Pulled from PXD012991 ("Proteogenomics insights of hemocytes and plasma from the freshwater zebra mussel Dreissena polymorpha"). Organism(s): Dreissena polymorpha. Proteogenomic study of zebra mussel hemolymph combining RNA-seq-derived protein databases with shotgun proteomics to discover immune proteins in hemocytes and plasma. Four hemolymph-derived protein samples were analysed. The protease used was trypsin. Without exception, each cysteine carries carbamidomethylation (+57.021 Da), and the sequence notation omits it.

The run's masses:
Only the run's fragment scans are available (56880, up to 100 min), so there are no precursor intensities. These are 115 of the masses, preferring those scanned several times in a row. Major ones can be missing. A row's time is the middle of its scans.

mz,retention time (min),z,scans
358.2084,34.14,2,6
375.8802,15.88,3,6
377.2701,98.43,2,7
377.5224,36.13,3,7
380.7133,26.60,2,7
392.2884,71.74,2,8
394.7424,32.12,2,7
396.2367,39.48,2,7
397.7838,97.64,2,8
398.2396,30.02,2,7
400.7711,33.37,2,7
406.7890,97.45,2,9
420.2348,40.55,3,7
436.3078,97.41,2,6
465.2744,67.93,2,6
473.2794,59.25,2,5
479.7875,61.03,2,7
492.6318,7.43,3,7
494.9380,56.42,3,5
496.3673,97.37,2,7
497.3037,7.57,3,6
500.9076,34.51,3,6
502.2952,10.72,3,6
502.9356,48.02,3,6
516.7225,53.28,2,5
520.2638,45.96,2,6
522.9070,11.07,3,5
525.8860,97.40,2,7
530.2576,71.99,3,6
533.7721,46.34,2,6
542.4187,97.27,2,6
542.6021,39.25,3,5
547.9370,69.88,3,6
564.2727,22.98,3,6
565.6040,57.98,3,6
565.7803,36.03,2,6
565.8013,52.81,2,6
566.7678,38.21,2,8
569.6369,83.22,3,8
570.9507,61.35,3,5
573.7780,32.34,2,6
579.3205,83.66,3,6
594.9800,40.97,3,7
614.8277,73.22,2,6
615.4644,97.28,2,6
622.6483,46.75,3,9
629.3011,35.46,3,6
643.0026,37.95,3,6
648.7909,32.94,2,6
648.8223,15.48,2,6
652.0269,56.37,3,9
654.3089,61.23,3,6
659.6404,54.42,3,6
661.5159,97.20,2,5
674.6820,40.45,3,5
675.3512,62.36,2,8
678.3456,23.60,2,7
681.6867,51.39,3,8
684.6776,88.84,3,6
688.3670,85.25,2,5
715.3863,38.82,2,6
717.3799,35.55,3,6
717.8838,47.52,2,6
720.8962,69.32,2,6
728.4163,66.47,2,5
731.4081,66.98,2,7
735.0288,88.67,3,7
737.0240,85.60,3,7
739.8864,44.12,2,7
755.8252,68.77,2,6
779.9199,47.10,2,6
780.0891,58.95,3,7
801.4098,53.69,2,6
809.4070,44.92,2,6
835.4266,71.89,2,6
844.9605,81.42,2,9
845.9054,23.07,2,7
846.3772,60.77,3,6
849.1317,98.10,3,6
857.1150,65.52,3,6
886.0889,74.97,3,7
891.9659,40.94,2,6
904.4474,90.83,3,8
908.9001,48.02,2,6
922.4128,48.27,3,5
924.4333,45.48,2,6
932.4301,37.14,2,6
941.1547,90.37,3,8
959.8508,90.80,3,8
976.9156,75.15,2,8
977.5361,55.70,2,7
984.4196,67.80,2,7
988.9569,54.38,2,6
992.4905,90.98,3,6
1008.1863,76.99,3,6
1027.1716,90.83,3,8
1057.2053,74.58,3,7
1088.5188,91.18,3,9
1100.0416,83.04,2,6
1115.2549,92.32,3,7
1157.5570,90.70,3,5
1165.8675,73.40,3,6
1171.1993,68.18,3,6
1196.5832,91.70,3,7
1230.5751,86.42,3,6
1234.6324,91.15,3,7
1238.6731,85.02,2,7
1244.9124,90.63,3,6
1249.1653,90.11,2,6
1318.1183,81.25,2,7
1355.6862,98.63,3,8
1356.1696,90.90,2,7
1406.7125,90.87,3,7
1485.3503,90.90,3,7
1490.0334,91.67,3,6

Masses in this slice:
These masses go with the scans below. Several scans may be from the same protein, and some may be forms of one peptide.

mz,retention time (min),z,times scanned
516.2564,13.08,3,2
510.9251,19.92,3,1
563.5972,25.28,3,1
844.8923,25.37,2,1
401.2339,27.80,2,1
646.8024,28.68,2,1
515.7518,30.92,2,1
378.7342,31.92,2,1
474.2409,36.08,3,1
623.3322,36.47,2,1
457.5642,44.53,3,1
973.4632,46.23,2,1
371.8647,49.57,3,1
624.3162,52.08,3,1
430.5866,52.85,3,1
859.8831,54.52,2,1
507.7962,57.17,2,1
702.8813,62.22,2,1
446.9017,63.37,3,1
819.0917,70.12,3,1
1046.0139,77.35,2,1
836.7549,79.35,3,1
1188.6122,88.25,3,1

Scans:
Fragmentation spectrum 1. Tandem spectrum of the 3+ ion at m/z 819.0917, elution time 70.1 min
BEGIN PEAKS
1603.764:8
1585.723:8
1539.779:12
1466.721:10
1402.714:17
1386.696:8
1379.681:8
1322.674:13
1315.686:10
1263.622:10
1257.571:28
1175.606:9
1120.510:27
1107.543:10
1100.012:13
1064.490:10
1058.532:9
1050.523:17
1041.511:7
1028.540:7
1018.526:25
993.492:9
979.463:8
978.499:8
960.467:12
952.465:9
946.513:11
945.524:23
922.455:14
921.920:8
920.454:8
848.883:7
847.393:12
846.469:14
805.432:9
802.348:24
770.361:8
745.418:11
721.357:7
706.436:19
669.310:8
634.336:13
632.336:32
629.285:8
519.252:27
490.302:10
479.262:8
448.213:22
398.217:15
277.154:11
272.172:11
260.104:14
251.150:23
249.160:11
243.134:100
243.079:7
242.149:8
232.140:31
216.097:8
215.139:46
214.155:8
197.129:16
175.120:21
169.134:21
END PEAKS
Explained peaks: y1+ +R (175.120), y4+ +GSE (448.213), y5+ +A (519.252), y6+ +L (632.336), y7+ +L (745.418), y8+ +T (846.469), y9+ +M(ox) (993.492), y13+ (1379.681), y14+ +S (1466.721), y15+ +H (1603.764), y19++ (952.465), y21++ +PV (1050.523), b2+ +LE (243.134), y4-NH3++ (216.097), y14-CH4SO+ (1402.714), y15-CH4SO+ (1539.779), y21-CH4SO++ (1018.526), y21-H2O++ (1041.511), b14-H2O+ (1315.686), a2+ (215.139), internal LAG (242.149)
Sequence: LEIPVGGSVHSSGIEM(ox)TLLAGSER
Confidence: 99%
Source protein: Vitellogenin domain-containing protein (DPMN_192633, A0A9D4BFA6)

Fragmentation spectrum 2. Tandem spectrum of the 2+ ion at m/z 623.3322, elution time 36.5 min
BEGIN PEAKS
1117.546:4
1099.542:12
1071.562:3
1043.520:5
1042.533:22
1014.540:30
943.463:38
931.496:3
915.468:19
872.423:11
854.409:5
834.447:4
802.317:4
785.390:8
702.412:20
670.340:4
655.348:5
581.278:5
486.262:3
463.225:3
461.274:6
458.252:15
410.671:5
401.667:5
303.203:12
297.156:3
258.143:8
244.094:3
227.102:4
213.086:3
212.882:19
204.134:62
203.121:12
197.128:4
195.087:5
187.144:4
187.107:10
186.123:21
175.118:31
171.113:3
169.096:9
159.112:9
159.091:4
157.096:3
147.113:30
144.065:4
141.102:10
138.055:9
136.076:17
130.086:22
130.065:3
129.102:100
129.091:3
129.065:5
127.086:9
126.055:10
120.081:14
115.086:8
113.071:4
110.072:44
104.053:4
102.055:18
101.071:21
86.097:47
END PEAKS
Explained peaks: y1+ +K (147.113), y2+ +G (204.134), y3+ +V (303.203), y5+ +SA (461.274), b6+ (785.390), b7+ +S (872.423), b8+ +A (943.463), b9+ +V (1042.533), b10+ +G (1099.542), y1-H2O+ (129.102), y1-NH3+ (130.086), y2-H2O+ (186.123), y2-NH3+ (187.107), b7-H2O+ (854.409), b8-H2O++ (463.225), a8+ (915.468), a9+ (1014.540), a10+ (1071.562), internal SAV (258.143), immonium L/I (86.097), immonium E (102.055), immonium W (159.091)
Sequence: IREAWESAVGK
Confidence: 80%
Source protein: Vitellogenin domain-containing protein (DPMN_192633, A0A9D4BFA6), if the peptide is right

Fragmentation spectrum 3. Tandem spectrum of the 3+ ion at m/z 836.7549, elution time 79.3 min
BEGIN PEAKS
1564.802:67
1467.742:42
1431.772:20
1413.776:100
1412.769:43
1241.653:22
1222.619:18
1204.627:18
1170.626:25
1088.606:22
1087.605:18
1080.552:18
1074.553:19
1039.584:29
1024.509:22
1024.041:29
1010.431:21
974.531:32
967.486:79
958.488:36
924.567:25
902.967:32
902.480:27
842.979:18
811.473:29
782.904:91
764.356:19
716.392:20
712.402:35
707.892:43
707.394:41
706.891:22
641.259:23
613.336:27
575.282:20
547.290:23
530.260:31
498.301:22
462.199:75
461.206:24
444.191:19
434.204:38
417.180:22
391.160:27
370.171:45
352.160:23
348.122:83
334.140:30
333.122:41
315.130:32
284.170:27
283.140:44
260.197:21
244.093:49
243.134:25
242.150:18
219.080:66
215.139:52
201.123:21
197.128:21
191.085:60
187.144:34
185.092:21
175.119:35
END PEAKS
Explained peaks: y2+ +HK (284.170), y4+ +LT (498.301), y5+ +D (613.336), y6+ +V (712.402), y7+ +V (811.473), y8+ +I (924.567), y9+ +D (1039.584), y10+ +M (1170.626), y11+ +A (1241.653), y13+ +PE (1467.742), y14+ +P (1564.802), y14++ (782.904), y18++ (967.486), y19++ +I (1024.041), b3+ +FAD (334.140), b4+ +G (391.160), b5+ +A (462.199), b6+ +I (575.282), y18-H2O++ (958.488), b5-H2O+ (444.191), a5+ (434.204), a6+ (547.290), internal GAI (242.150), internal ADG (244.093), internal PGQ (283.140), internal ADGA (315.130), internal PGQS (370.171), internal PPEAMD (641.259)
Sequence: FADGAIPGQSPPEAMDIVVDLTHK
Confidence: 99%
Source protein: Vitellogenin domain-containing protein (DPMN_192633, A0A9D4BFA6)

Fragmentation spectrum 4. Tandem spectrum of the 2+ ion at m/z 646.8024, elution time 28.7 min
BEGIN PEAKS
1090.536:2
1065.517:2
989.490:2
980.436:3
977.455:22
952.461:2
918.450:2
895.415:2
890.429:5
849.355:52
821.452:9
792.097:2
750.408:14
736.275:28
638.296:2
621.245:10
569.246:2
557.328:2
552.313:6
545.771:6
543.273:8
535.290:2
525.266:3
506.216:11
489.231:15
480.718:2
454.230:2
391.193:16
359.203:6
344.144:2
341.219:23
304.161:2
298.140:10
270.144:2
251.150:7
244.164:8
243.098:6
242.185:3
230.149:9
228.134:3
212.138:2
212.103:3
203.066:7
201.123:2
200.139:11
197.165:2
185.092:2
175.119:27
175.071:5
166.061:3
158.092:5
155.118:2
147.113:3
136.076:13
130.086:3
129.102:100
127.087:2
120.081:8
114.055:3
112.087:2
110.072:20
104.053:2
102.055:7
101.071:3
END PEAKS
Explained peaks: no assignments
Sequence: no reliable match

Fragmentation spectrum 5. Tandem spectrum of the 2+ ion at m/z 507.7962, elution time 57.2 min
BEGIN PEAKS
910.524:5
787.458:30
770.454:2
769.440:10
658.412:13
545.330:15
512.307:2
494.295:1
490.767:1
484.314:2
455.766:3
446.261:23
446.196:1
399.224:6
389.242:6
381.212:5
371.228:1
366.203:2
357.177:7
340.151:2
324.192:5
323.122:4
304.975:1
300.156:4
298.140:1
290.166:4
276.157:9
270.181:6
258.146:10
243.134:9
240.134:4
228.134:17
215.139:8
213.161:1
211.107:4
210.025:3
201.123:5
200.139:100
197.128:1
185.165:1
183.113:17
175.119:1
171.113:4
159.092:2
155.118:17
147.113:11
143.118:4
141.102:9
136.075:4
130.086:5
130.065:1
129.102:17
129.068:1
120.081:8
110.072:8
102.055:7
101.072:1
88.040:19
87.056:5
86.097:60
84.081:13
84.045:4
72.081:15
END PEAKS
Explained peaks: y1+ +K (147.113), y2+ +E (276.157), y3+ +L (389.242), y4+ +G (446.261), y5+ +V (545.330), y6+ +L (658.412), y7+ +E (787.458), b2+ +NI (228.134), b3+ +E (357.177), y1-H2O+ (129.102), y1-NH3+ (130.086), y2-H2O+ (258.146), y3-H2O+ (371.228), y7-H2O+ (769.440), b2-NH3+ (211.107), b3-NH3+ (340.151), a1+ (87.056), a2+ (200.139), internal GL-CO (143.118), internal GL (171.113), internal LV-CO (185.165), internal LV (213.161), internal IE-CO (215.139), internal IE (243.134), internal LVG (270.181), internal GLE (300.156), internal ELVG (399.224), immonium V (72.081), immonium E-H2O (84.045), immonium K-NH3 (84.081), immonium L/I (86.097), immonium E (102.055)
Sequence: NIELVGLEK
Confidence: 99%
Source protein: Vitellogenin domain-containing protein (DPMN_192633, A0A9D4BFA6)

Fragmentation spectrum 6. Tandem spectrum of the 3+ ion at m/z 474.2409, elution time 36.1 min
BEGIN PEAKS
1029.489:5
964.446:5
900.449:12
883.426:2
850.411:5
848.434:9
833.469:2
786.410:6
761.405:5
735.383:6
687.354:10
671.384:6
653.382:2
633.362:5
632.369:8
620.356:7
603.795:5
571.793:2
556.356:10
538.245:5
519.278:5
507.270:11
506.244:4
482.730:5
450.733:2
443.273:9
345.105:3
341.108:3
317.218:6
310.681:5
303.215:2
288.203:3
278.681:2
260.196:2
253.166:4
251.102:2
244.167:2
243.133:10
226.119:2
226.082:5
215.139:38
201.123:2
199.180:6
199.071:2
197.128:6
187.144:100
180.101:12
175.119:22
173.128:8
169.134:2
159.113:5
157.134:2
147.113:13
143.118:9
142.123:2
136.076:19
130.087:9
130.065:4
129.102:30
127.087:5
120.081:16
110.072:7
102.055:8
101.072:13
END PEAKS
Explained peaks: y1+ +R (175.119), y2+ +K (303.215), y4+ +GM(ox) (507.270), y5+ +L (620.356), y5++ (310.681), y6+ +D (735.383), y7+ +D (850.411), y8+ +N (964.446), y8++ (482.730), y10++ +LE (603.795), b2+ +TL (215.139), y4-CH4SO+ (443.273), y5-CH4SO+ (556.356), y5-CH4SO++ (278.681), y6-CH4SO+ (671.384), y7-CH4SO+ (786.410), y8-CH4SO+ (900.449), y8-CH4SO++ (450.733), y9-H2O++ (538.245), y10-CH4SO++ (571.793), b2-H2O+ (197.128), a2+ (187.144), internal LE (243.133), internal NDD (345.105), immonium E (102.055)
Sequence: TLLENDDLGM(ox)KR
Confidence: 99%
Source protein: Vitellogenin domain-containing protein (DPMN_192633, A0A9D4BFA6)

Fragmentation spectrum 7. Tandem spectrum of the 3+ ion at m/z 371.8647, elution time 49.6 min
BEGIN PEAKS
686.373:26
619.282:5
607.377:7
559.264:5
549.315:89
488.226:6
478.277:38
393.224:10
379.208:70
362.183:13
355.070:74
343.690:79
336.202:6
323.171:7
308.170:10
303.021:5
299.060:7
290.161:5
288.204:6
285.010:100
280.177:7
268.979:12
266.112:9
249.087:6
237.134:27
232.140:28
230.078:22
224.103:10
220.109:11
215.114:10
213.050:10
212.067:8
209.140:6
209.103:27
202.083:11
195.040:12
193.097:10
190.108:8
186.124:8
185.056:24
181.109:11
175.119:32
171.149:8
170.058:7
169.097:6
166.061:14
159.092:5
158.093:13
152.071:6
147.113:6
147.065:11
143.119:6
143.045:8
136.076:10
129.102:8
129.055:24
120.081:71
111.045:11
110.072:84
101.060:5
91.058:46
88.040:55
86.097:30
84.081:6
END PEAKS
Explained peaks: y1+ +R (175.119), y2+ +G (232.140), y3+ +F (379.208), y3++ (190.108), y4+ +V (478.277), y5+ +A (549.315), y6+ +H (686.373), y6++ (343.690), y7++ +V (393.224), b2+ +DN (230.078), y1-NH3+ (158.093), y2-NH3+ (215.114), y3-NH3+ (362.183), b2-H2O+ (212.067), b2-NH3+ (213.050), b6-NH3+ (619.282), a1+ (88.040), a2+ (202.083), internal HA-CO (181.109), internal HA (209.103), internal VH-CO (209.140), internal VH (237.134), internal VHA (308.170), internal VVH (336.202), immonium H (110.072), immonium F (120.081)
Sequence: DNVVHAVFGR
Confidence: 99%
Source protein: Vitellogenin domain-containing protein (DPMN_192633, A0A9D4BFA6)

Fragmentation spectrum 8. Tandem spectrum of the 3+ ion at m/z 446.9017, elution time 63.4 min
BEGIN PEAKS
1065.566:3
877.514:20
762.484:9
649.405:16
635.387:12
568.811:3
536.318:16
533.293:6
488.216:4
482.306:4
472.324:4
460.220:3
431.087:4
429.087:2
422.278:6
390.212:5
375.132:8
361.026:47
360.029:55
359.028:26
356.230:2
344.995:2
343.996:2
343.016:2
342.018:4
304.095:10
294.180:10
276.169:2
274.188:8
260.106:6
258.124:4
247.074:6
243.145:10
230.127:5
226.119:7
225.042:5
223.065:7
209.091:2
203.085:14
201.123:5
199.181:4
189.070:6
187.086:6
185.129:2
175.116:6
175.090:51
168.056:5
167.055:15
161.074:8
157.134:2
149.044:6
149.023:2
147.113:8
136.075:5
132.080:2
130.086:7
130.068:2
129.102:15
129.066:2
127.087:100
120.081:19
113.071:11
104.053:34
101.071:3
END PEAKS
Explained peaks: y1+ +K (147.113), y2+ +F (294.180), y3+ +K (422.278), y4+ +N (536.318), y5+ +I (649.405), y6+ +L (762.484), y7+ +D (877.514), y9+ +GM (1065.566), y9++ (533.293), y10++ +A (568.811), b2+ +AM (203.085), y1-H2O+ (129.102), y1-NH3+ (130.086), y2-H2O+ (276.169), a2+ (175.090), internal MAG (260.106), internal GMD (304.095), internal INK (356.230), internal AGMD (375.132), internal NKF (390.212), immonium M (104.053), immonium F (120.081)
Sequence: AMAGMDLINKFK
Confidence: 99%
Source protein: Vitellogenin domain-containing protein (DPMN_192633, A0A9D4BFA6)

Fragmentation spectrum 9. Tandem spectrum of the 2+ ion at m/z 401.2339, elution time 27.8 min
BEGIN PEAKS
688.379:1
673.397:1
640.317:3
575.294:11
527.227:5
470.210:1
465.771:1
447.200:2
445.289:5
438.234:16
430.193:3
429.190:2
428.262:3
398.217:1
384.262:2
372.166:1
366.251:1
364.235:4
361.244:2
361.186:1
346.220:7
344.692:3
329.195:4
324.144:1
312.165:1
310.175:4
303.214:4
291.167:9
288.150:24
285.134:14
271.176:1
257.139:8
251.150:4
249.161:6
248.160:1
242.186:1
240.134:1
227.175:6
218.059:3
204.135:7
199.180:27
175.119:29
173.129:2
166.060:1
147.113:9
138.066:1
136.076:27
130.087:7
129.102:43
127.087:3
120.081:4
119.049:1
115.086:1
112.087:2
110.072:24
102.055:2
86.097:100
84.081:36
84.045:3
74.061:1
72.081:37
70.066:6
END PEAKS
Explained peaks: y1+ +K (147.113), y2+ +G (204.135), y3+ +S (291.167), y4+ +F (438.234), y5+ +H (575.294), y5++ (288.150), y6+ +L (688.379), y6++ (344.692), b2+ +LL (227.175), b3+ +H (364.235), y1-H2O+ (129.102), y1-NH3+ (130.087), b3-H2O+ (346.220), a2+ (199.180), internal LH (251.150), internal HF-CO (257.139), internal HF (285.134), internal HFS (372.166), internal LHF (398.217), internal HFSG (429.190), immonium K-NH3 (84.081), immonium L/I (86.097), immonium H (110.072), immonium F (120.081)
Sequence: LLHFSGK
Confidence: 99%
Source protein: Vitellogenin domain-containing protein (DPMN_192633, A0A9D4BFA6)

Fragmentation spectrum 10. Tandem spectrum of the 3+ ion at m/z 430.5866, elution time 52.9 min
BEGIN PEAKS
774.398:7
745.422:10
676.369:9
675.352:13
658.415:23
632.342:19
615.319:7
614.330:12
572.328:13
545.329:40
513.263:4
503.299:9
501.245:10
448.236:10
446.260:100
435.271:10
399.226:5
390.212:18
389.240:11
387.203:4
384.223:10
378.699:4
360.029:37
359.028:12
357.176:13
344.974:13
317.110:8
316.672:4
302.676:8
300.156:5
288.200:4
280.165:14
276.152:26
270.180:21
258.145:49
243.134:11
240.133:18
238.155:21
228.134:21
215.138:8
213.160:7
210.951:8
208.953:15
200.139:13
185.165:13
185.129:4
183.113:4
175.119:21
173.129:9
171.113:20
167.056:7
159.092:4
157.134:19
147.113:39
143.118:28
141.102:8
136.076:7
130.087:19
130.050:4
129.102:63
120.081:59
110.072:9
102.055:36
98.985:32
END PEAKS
Compared with scan 5, the neutral mass is about 275.16 Da heavier. The peaks in common include scan 5's y1+, y2+, y3+, y4+, y5+ and y6+. Moved by the same mass: scan 5's b2+ to 503.299 (b4+ here), b3+ to 632.342 (b5+ here).
Explained peaks: y1+ +K (147.113), y2+ +E (276.152), y3+ +L (389.240), y4+ +G (446.260), y5+ +V (545.329), y6+ +L (658.415), b3+ +FKN (390.212), b4+ +I (503.299), b5+ +E (632.342), b5++ (316.672), b6+ +L (745.422), b10++ (572.328), y1-H2O+ (129.102), y1-NH3+ (130.087), y2-H2O+ (258.145), b5-H2O+ (614.330), b5-NH3+ (615.319), internal GL-CO (143.118), internal GL (171.113), internal LV-CO (185.165), internal NI-CO (200.139), internal LV (213.160), internal IE-CO (215.138), internal NI (228.134), internal IE (243.134), internal LVG (270.180), internal GLE (300.156), internal NIE (357.176), internal ELVG (399.226), immonium E (102.055), immonium F (120.081)
Sequence: FKNIELVGLEK
Confidence: 99%
Source protein: Vitellogenin domain-containing protein (DPMN_192633, A0A9D4BFA6)

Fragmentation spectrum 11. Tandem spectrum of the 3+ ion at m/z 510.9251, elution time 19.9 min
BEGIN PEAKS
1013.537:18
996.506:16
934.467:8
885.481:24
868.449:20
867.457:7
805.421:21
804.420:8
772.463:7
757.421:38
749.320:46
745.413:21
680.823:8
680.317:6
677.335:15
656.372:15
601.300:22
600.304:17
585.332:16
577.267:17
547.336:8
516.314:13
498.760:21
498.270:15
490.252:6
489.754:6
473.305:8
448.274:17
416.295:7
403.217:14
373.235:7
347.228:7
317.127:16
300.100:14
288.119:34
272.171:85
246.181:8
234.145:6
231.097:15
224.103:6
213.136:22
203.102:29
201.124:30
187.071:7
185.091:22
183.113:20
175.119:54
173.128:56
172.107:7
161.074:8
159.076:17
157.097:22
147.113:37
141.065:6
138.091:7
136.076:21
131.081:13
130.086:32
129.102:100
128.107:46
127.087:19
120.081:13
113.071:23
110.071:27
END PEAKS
Explained peaks: y1+ +K (147.113), y2+ +V (246.181), y3+ +T (347.228), y4+ +T (448.274), y5+ +H (585.332), y6+ +A (656.372), y7+ +T (757.421), y8+ +Q (885.481), y9+ +Q (1013.537), y11++ +GM (601.300), b2+ +VT (201.124), y1-H2O+ (129.102), y1-NH3+ (130.086), y8-H2O+ (867.457), y8-NH3+ (868.449), y9-NH3+ (996.506), y9-H2O++ (498.270), y9-NH3++ (498.760), b2-H2O+ (183.113), a2+ (173.128), internal TEG (288.119), internal GMQ (317.127), immonium H (110.071)
Sequence: VTEGMQQTAHTTVK
Confidence: 99%
Source protein: Vitellogenin domain-containing protein (DPMN_192633, A0A9D4BFA6)

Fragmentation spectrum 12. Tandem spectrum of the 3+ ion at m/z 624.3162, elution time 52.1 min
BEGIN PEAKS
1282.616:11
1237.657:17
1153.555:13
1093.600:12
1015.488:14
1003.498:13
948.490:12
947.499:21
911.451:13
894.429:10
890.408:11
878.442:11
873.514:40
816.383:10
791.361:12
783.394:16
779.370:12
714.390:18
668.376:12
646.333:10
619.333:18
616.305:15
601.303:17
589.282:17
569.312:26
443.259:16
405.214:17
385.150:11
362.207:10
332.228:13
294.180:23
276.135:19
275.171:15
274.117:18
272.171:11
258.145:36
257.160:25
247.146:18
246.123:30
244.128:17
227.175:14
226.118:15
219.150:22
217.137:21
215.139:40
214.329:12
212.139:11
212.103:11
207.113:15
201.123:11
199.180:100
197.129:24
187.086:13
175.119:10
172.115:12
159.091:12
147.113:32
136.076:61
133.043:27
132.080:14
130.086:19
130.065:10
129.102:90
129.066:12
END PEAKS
Explained peaks: y1+ +K (147.113), y2+ +F (294.180), y4+ +FQ (569.312), y5+ +V (668.376), y6+ +D (783.394), y7+ +Q (911.451), y9+ +NQ (1153.555), b2+ +LI (227.175), y1-H2O+ (129.102), y1-NH3+ (130.086), y3-NH3+ (405.214), y7-NH3+ (894.429), a2+ (199.180)
Sequence: LIDTM(ox)KNQQDVFQFK
Confidence: 99%
Source protein: Vitellogenin domain-containing protein (DPMN_192633, A0A9D4BFA6)
Further peaks fit a co-eluting peptide: EICSFGSGYGGNSILGKK, charge 3, m/z 625.31; its peaks: y3+ (332.228), y9+ (873.514), y11+ (1093.600), y13+ (1237.657)

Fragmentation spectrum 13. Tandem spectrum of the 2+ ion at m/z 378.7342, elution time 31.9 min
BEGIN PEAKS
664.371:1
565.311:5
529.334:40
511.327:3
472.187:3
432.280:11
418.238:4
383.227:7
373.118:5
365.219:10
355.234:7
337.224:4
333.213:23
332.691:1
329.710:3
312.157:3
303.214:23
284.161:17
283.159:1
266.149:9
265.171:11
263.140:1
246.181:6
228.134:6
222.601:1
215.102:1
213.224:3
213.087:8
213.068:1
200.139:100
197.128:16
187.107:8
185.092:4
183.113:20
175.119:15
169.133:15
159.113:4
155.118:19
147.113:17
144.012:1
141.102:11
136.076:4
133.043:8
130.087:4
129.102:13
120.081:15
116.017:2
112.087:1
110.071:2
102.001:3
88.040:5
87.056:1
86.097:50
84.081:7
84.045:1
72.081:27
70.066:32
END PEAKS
Explained peaks: y1+ +K (147.113), y2+ +V (246.181), y3+ +S (333.213), y4+ +V (432.280), y5+ +P (529.334), y5++ (265.171), b2+ +NI (228.134), y1-H2O+ (129.102), y1-NH3+ (130.087), y5-H2O+ (511.327), a1+ (87.056), a2+ (200.139), internal VS-CO (159.113), internal PV-CO (169.133), internal VS (187.107), internal PV (197.128), internal PVS-H2O (266.149), internal PVS (284.161), internal PVSV (383.227), immonium P (70.066), immonium V (72.081), immonium K-NH3 (84.081), immonium L/I (86.097)
Sequence: NIPVSVK
Confidence: 90%
Source protein: Vitellogenin domain-containing protein (DPMN_192633, A0A9D4BFA6)
Further peaks fit a co-eluting peptide: CPDVVFDKR, charge 3, m/z 379.19; its peaks: y1+ (175.119), y2+ (303.214), b3+ (373.118), y3+ (418.238), b4+ (472.187), y4+ (565.311)

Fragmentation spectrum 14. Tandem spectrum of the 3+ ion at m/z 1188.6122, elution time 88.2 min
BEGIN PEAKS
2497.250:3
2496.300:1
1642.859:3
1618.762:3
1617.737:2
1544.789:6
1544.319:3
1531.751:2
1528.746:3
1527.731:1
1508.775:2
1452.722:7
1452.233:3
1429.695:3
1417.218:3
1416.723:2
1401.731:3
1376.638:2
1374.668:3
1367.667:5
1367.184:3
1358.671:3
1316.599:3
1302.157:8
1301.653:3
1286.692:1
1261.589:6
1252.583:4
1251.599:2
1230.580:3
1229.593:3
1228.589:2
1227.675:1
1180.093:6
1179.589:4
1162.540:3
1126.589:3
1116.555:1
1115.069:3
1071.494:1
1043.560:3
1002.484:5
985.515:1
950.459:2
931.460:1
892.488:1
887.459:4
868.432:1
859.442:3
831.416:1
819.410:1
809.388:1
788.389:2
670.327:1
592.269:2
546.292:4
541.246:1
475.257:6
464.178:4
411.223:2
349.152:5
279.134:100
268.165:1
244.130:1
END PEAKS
Explained peaks: y2+ +PY (279.134), y4+ +PV (475.257), y5+ +A (546.292), b3+ +NAY (349.152), b4+ +D (464.178), b5+ +K (592.269), b7+ +PV (788.389), b8+ +V (887.459), b9+ +D (1002.484), b10+ +C (1162.540), b11+ +V (1261.589), b12+ +I (1374.668), b14+ +QD (1617.737), b14++ (809.388), b20++ (1115.069), b21++ +E (1179.589), b23++ +PF (1301.653), b24++ +M (1367.184), b25++ +V (1416.723), b26++ +A (1452.233), b27++ +L (1508.775), y16-NH3++ (892.488), b24-NH3++ (1358.671), internal DK (244.130), internal APV (268.165), internal PVVD (411.223), internal PVVDCV (670.327), b21++ 13C (1180.093), b23++ 13C (1302.157), b25++ 13C (1417.218), b26++ 13C (1452.722)
Sequence: NAYDKPVVDCVIQDSGVLVREPFMVALAPVPY picked at isotope +2
Confidence: 98%
Source protein: Peptidyl-prolyl cis-trans isomerase (DPMN_174278, A0A9D4E601)

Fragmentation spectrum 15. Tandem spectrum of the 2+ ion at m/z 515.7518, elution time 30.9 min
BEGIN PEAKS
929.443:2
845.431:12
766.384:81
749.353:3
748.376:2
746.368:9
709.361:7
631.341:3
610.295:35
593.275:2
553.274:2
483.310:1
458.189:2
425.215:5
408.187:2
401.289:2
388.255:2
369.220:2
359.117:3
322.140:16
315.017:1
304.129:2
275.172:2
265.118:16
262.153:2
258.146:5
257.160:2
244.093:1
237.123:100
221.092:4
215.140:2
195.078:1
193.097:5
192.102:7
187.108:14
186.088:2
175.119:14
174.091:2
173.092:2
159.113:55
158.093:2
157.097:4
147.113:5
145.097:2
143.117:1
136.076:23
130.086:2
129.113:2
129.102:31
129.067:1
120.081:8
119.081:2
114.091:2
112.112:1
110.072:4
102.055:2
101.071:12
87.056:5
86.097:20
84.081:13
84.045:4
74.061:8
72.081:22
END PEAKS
Explained peaks: y1+ +R (175.119), y2+ +S (262.153), y3+ +Y (425.215), y4+ +Q (553.274), y5+ +G (610.295), y6+ +V (709.361), y7+ +G (766.384), y8+ +Y (929.443), b2+ +TY (265.118), b3+ +G (322.140), y1-NH3+ (158.093), y3-NH3+ (408.187), y7-H2O+ (748.376), y7-NH3+ (749.353), b3-H2O+ (304.129), a1+ (74.061), a2+ (237.123), internal GV-CO (129.102), internal GV (157.097), internal GQ (186.088), internal YG-CO (193.097), internal YG (221.092), immonium V (72.081), immonium Q-NH3 (84.045), immonium Q (101.071), immonium R (129.113), immonium Y (136.076)
Sequence: TYGVGQYSR
Confidence: 99%
Source protein: 26S protease regulatory subunit 7 (DPMN_124192, A0A9D4GS93)
Further peaks fit a co-eluting peptide: SVVDNELQK, charge 2, m/z 516.27; its peaks: y1+ (147.113), b2+ (187.108), y2+ (275.172), y3+ (388.255), y5+ (631.341), y6+ (746.368), y7+ (845.431)

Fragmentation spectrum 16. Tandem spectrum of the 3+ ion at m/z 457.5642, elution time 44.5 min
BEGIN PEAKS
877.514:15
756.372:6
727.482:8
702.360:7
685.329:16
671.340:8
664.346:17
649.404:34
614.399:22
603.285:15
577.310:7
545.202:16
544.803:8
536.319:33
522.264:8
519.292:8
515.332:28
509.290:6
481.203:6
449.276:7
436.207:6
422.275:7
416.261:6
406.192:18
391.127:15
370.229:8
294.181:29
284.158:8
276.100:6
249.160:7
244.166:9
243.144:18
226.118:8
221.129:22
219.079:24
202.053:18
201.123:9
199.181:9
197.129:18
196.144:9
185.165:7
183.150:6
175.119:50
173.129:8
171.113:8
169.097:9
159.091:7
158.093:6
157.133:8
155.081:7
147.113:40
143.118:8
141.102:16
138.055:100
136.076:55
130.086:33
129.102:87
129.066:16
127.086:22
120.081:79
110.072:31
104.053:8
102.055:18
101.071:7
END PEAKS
Relative to scan 8, the neutral mass is about 31.99 Da heavier. Recurring here: scan 8's y1+, y2+, y3+, y4+, y5+ and y7+.
Explained peaks: y1+ +K (147.113), y2+ +F (294.181), y3+ +K (422.275), y4+ +N (536.319), y5+ +I (649.404), y7+ +DL (877.514), b2+ +AM(ox) (219.079), y1-H2O+ (129.102), y1-NH3+ (130.086), y4-NH3+ (519.292), b2-CH4SO+ (155.081), b3-CH4SO+ (226.118), b6-CH4SO+ (545.202), internal M(ox)AG (276.100), internal AGM(ox)D (391.127), immonium M (104.053), immonium F (120.081)
Sequence: AM(ox)AGM(ox)DLINKFK
Confidence: 99%
Source protein: Vitellogenin domain-containing protein (DPMN_192633, A0A9D4BFA6)

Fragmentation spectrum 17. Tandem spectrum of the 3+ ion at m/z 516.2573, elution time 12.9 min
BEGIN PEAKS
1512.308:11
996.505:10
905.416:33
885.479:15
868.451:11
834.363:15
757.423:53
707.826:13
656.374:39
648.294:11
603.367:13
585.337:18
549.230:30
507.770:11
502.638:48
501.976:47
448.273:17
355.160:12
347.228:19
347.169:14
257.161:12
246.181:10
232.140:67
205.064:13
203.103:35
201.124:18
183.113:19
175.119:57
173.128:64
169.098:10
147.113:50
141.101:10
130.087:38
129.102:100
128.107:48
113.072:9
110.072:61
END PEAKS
Relative to scan 11, the neutral mass is about 16.00 Da heavier. Recurring here: that scan's y1+, y2+, y3+, y4+, y5+, y6+, y7+ and y8+.
Explained peaks: y1+ +K (147.113), y2+ +V (246.181), y3+ +T (347.228), y4+ +T (448.273), y5+ +H (585.337), y6+ +A (656.374), y7+ +T (757.423), y8+ +Q (885.479), b2+ +VT (201.124), y1-H2O+ (129.102), y1-NH3+ (130.087), y8-NH3+ (868.451), y9-NH3+ (996.505), b2-H2O+ (183.113), a2+ (173.128), internal TT (203.103), internal GM(ox) (205.064), immonium H (110.072)
Sequence: VTEGM(ox)QQTAHTTVK
Confidence: 99%
Source protein: Vitellogenin domain-containing protein (DPMN_192633, A0A9D4BFA6)

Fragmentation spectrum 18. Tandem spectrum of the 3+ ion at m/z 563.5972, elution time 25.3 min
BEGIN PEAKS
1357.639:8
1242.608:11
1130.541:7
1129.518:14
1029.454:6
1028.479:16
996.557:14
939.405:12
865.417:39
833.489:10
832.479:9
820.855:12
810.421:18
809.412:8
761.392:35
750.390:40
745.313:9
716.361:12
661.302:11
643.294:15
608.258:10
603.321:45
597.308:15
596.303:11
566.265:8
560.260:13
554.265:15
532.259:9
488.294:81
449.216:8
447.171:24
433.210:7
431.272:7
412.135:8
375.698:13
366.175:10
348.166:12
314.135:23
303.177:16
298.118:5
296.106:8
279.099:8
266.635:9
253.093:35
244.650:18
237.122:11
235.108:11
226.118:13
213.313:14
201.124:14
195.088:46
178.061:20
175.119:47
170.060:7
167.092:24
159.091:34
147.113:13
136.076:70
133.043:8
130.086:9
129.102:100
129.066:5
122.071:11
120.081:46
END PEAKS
Explained peaks: y1+ +R (175.119), y2+ +Q (303.177), y3+ +K (431.272), y4+ +G (488.294), y4++ (244.650), y5+ +D (603.321), y6+ +F (750.390), y6++ (375.698), y7+ +D (865.417), y7++ (433.210), y8+ +Y (1028.479), y9+ +T (1129.518), y10+ +I (1242.608), y11+ +D (1357.639), b2+ +GH (195.088), b4+ +HD (447.171), b5+ +I (560.260), b6+ +T (661.302), b3-H2O+ (314.135), b6-H2O+ (643.294), a2+ (167.092), a5+ (532.259), internal HD (253.093), internal YD (279.099), internal HDI (366.175), immonium F (120.081), immonium Y (136.076)
Sequence: GHHDITYDFDGKQR
Confidence: 99%
Source protein: Vitellogenin domain-containing protein (DPMN_192633, A0A9D4BFA6)

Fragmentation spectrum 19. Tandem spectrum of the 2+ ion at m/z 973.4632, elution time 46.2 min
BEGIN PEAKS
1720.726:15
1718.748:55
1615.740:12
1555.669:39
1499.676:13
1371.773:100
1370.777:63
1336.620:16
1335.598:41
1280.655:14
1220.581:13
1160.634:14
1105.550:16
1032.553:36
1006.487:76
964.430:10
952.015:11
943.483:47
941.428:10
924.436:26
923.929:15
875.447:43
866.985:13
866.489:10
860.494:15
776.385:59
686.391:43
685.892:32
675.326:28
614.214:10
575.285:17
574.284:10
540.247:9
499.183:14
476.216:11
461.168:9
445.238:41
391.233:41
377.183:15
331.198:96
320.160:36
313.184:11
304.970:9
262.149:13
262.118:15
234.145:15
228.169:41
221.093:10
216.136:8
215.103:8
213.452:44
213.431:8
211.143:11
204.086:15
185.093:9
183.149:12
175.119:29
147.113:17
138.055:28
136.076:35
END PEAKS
Explained peaks: y1+ +K (147.113), y2+ +S (234.145), y3+ +P (331.198), y4+ +N (445.238), y5+ +E (574.284), y6+ +T (675.326), y7+ +T (776.385), y8+ +V (875.447), y9+ +M (1006.487), y10+ +V (1105.550), y11+ +D (1220.581), y12+ +D (1335.598), y14+ +GY (1555.669), y15+ +Y (1718.748), y16++ +K (923.929), b2+ +VK (228.169), b3+ +Y (391.233), b14+ (1615.740), y2-H2O+ (216.136), y3-H2O+ (313.184), b2-NH3+ (211.143), internal PS (185.093), internal YG (221.093), internal DDVM (461.168), internal YGYD (499.183), immonium Y (136.076), y16++ 13C (924.436)
Sequence: VKYGYDDVMVTTENPSK
Confidence: 99%
Source protein: Vitellogenin domain-containing protein (DPMN_192633, A0A9D4BFA6)
Further peaks fit a co-eluting peptide: VDFNVPLKGDKITNTQR, charge 2, m/z 973.03; its peaks: y1+ (175.119), b2+ (215.103), b4+ (476.216), b5+ (575.285), y7+ (860.494), y10+ (1160.634), y12+ (1370.777)

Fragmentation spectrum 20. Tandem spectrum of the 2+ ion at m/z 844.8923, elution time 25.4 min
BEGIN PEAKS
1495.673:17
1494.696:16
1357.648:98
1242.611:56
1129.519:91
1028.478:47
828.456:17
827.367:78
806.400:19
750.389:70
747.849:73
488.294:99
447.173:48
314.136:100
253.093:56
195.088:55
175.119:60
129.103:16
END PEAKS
Same neutral mass as scan 18, in a different charge state and at about the same time. The peaks in common include scan 18's b4+, y1+, y4+, y6+, y8+, y9+, y10+ and y11+.
Explained peaks: y1+ +R (175.119), y4+ +GKQ (488.294), y6+ +FD (750.389), y8+ +YD (1028.478), y9+ +T (1129.519), y10+ +I (1242.611), y11+ +D (1357.648), y12+ +H (1494.696), y12++ (747.849), b2+ +GH (195.088), b4+ +HD (447.173), b3-H2O+ (314.136), internal HD (253.093)
Sequence: GHHDITYDFDGKQR
Confidence: 99%
Source protein: Vitellogenin domain-containing protein (DPMN_192633, A0A9D4BFA6)

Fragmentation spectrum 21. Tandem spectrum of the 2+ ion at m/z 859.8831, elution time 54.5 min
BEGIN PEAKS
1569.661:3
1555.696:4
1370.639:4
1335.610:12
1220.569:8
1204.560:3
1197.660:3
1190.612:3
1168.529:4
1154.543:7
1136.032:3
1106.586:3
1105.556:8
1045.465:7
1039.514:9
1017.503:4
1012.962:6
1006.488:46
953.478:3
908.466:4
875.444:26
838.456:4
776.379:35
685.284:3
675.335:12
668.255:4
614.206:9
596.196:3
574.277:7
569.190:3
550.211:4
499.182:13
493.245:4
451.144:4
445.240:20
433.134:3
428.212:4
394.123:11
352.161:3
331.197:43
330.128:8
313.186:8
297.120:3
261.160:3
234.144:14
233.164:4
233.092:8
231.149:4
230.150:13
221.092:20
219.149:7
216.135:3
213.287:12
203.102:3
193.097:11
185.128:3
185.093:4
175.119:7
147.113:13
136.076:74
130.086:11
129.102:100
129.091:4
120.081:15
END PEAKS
Relative to scan 19, this peptide measures about 227.16 Da lighter. Shared peaks include that scan's y6+, y7+, y8+, y9+, y10+, y11+, y12+ and y14+.
Explained peaks: y1+ +K (147.113), y2+ +S (234.144), y3+ +P (331.197), y4+ +N (445.240), y5+ +E (574.277), y6+ +T (675.335), y7+ +T (776.379), y8+ +V (875.444), y9+ +M (1006.488), y10+ +V (1105.556), y11+ +D (1220.569), y12+ +D (1335.610), y14+ +GY (1555.696), b2+ +YG (221.092), b4+ +YD (499.182), b5+ +D (614.206), y1-H2O+ (129.102), y1-NH3+ (130.086), y2-H2O+ (216.135), y3-H2O+ (313.186), y4-NH3+ (428.212), b5-H2O+ (596.196), a2+ (193.097), internal PS (185.093), internal TT (203.102), internal DDV (330.128), internal YDD (394.123), internal GYDD (451.144), immonium Y (136.076)
Sequence: YGYDDVMVTTENPSK
Confidence: 99%
Source protein: Vitellogenin domain-containing protein (DPMN_192633, A0A9D4BFA6)

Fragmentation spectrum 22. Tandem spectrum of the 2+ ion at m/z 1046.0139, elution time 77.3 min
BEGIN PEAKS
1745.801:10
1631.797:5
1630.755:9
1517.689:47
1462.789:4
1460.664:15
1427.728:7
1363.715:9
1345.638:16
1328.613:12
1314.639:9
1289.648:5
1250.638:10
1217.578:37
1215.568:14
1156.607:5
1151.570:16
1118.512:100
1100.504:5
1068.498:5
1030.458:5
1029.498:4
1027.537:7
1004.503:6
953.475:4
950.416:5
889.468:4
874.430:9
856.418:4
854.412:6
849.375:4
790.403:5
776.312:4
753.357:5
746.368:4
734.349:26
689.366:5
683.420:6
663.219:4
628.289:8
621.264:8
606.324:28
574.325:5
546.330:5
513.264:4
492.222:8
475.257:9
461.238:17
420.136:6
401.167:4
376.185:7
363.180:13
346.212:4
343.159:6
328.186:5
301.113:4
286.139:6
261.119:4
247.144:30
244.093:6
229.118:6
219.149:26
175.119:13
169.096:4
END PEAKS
Explained peaks: y1+ +R (175.119), y3+ +GM (363.180), y4+ +E (492.222), y5+ +E (621.264), y6+ +I (734.349), y7+ +D (849.375), y8+ +T (950.416), y10+ +AP (1118.512), y11+ +V (1217.578), y12+ +Q (1345.638), y13+ +D (1460.664), y14+ +G (1517.689), y16+ +DL (1745.801), b2+ +FV (247.144), b3+ +V (346.212), b4+ +D (461.238), b5+ +L (574.325), b7+ +GD (746.368), b8+ +Q (874.430), y10-H2O+ (1100.504), y12-NH3+ (1328.613), b8-H2O+ (856.418), a2+ (219.149), a5+ (546.330), internal AP (169.096), internal DL (229.118), internal DQ (244.093), internal DLG (286.139), internal GDQ (301.113), internal VDL (328.186), internal DQV (343.159), internal DLGD (401.167)
Sequence: FVVDLGDQVAPTDIEEGMR
Confidence: 90%
Source protein: 26S protease regulatory subunit 7 (DPMN_124192, A0A9D4GS93)

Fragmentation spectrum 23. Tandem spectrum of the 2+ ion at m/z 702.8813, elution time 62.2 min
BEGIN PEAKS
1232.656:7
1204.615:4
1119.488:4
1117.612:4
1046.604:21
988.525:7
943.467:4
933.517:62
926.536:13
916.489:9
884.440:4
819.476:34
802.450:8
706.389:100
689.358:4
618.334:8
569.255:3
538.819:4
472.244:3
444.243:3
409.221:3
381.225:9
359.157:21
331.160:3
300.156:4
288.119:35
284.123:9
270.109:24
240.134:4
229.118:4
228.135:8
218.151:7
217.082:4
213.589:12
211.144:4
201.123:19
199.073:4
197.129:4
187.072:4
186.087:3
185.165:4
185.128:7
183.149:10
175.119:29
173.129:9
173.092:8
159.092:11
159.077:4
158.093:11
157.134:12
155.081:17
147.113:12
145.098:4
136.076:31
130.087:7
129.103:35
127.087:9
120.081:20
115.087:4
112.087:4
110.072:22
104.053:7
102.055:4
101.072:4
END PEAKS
Explained peaks: y1+ +R (175.119), y3+ +YA (409.221), y6+ +PVT (706.389), y7+ +L (819.476), y8+ +N (933.517), y9+ +L (1046.604), y11+ +DA (1232.656), b2+ +AT (173.092), b3+ +D (288.119), b4+ +A (359.157), b5+ +L (472.244), y1-NH3+ (158.093), y6-NH3+ (689.358), y7-NH3+ (802.450), y8-NH3+ (916.489), b2-H2O+ (155.081), b3-H2O+ (270.109), b6-NH3+ (569.255), a2+ (145.098), a4+ (331.160), a5+ (444.243), internal AL-CO (157.134), internal DA-CO (159.077), internal VT-CO (173.129), internal LP-CO (183.149), internal AL (185.128), internal DA (187.072), internal PV (197.129), internal TD-H2O (199.073), internal VT (201.123), internal LP (211.144), internal TD (217.082), internal LN (228.135), internal DAL (300.156), immonium R-NH3 (112.087), immonium Y (136.076)
Sequence: ATDALNLPVTYAR
Confidence: 99%
Source protein: Vitellogenin domain-containing protein (DPMN_192633, A0A9D4BFA6)

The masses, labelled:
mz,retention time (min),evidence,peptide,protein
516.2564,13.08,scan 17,VTEGM(ox)QQTAHTTVK,Vitellogenin domain-containing protein (A0A9D4BFA6)
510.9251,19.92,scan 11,VTEGMQQTAHTTVK,Vitellogenin domain-containing protein (A0A9D4BFA6)
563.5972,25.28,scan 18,GHHDITYDFDGKQR,Vitellogenin domain-containing protein (A0A9D4BFA6)
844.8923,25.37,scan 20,GHHDITYDFDGKQR,Vitellogenin domain-containing protein (A0A9D4BFA6)
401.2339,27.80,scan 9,LLHFSGK,Vitellogenin domain-containing protein (A0A9D4BFA6)
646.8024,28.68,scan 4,no label,-
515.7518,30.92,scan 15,TYGVGQYSR,26S protease regulatory subunit 7 (A0A9D4GS93)
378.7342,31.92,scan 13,NIPVSVK,Vitellogenin domain-containing protein (A0A9D4BFA6)
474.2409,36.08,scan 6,TLLENDDLGM(ox)KR,Vitellogenin domain-containing protein (A0A9D4BFA6)
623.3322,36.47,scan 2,IREAWESAVGK (uncertain),"Vitellogenin domain-containing protein (A0A9D4BFA6), if the peptide is right"
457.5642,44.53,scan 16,AM(ox)AGM(ox)DLINKFK,Vitellogenin domain-containing protein (A0A9D4BFA6)
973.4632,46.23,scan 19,VKYGYDDVMVTTENPSK,Vitellogenin domain-containing protein (A0A9D4BFA6)
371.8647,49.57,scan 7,DNVVHAVFGR,Vitellogenin domain-containing protein (A0A9D4BFA6)
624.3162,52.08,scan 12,LIDTM(ox)KNQQDVFQFK,Vitellogenin domain-containing protein (A0A9D4BFA6)
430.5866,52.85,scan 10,FKNIELVGLEK,Vitellogenin domain-containing protein (A0A9D4BFA6)
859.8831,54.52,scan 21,YGYDDVMVTTENPSK,Vitellogenin domain-containing protein (A0A9D4BFA6)
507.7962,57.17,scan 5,NIELVGLEK,Vitellogenin domain-containing protein (A0A9D4BFA6)
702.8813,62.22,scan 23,ATDALNLPVTYAR,Vitellogenin domain-containing protein (A0A9D4BFA6)
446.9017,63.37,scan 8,AMAGMDLINKFK,Vitellogenin domain-containing protein (A0A9D4BFA6)
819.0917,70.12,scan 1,LEIPVGGSVHSSGIEM(ox)TLLAGSER,Vitellogenin domain-containing protein (A0A9D4BFA6)
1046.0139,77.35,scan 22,FVVDLGDQVAPTDIEEGMR,26S protease regulatory subunit 7 (A0A9D4GS93)
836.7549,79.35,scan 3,FADGAIPGQSPPEAMDIVVDLTHK,Vitellogenin domain-containing protein (A0A9D4BFA6)
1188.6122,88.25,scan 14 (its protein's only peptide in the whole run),NAYDKPVVDCVIQDSGVLVREPFMVALAPVPY picked at isotope +2,Peptidyl-prolyl cis-trans isomerase (A0A9D4E601) (rests on one peptide)

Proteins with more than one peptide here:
- Scans 1, 3, 5, 6, 7, 8, 9, 10, 11, 12, 13, 16, 17, 18, 19, 20, 21 and 23: 15 peptides of Vitellogenin domain-containing protein (DPMN_192633, A0A9D4BFA6). These scans cover residues 551-557, 617-631, 640-651, 663-675, 853-873, 932-955, 961-977, 998-1004, 1264-1277, 1299-1312, 1457-1480 and 1489-1498 of its 1555 residues. Scan 2 may belong here too.
- Scans 15 and 22: 2 peptides of 26S protease regulatory subunit 7 (DPMN_124192, A0A9D4GS93). These scans cover residues 35-43 and 121-139 of its 252 residues.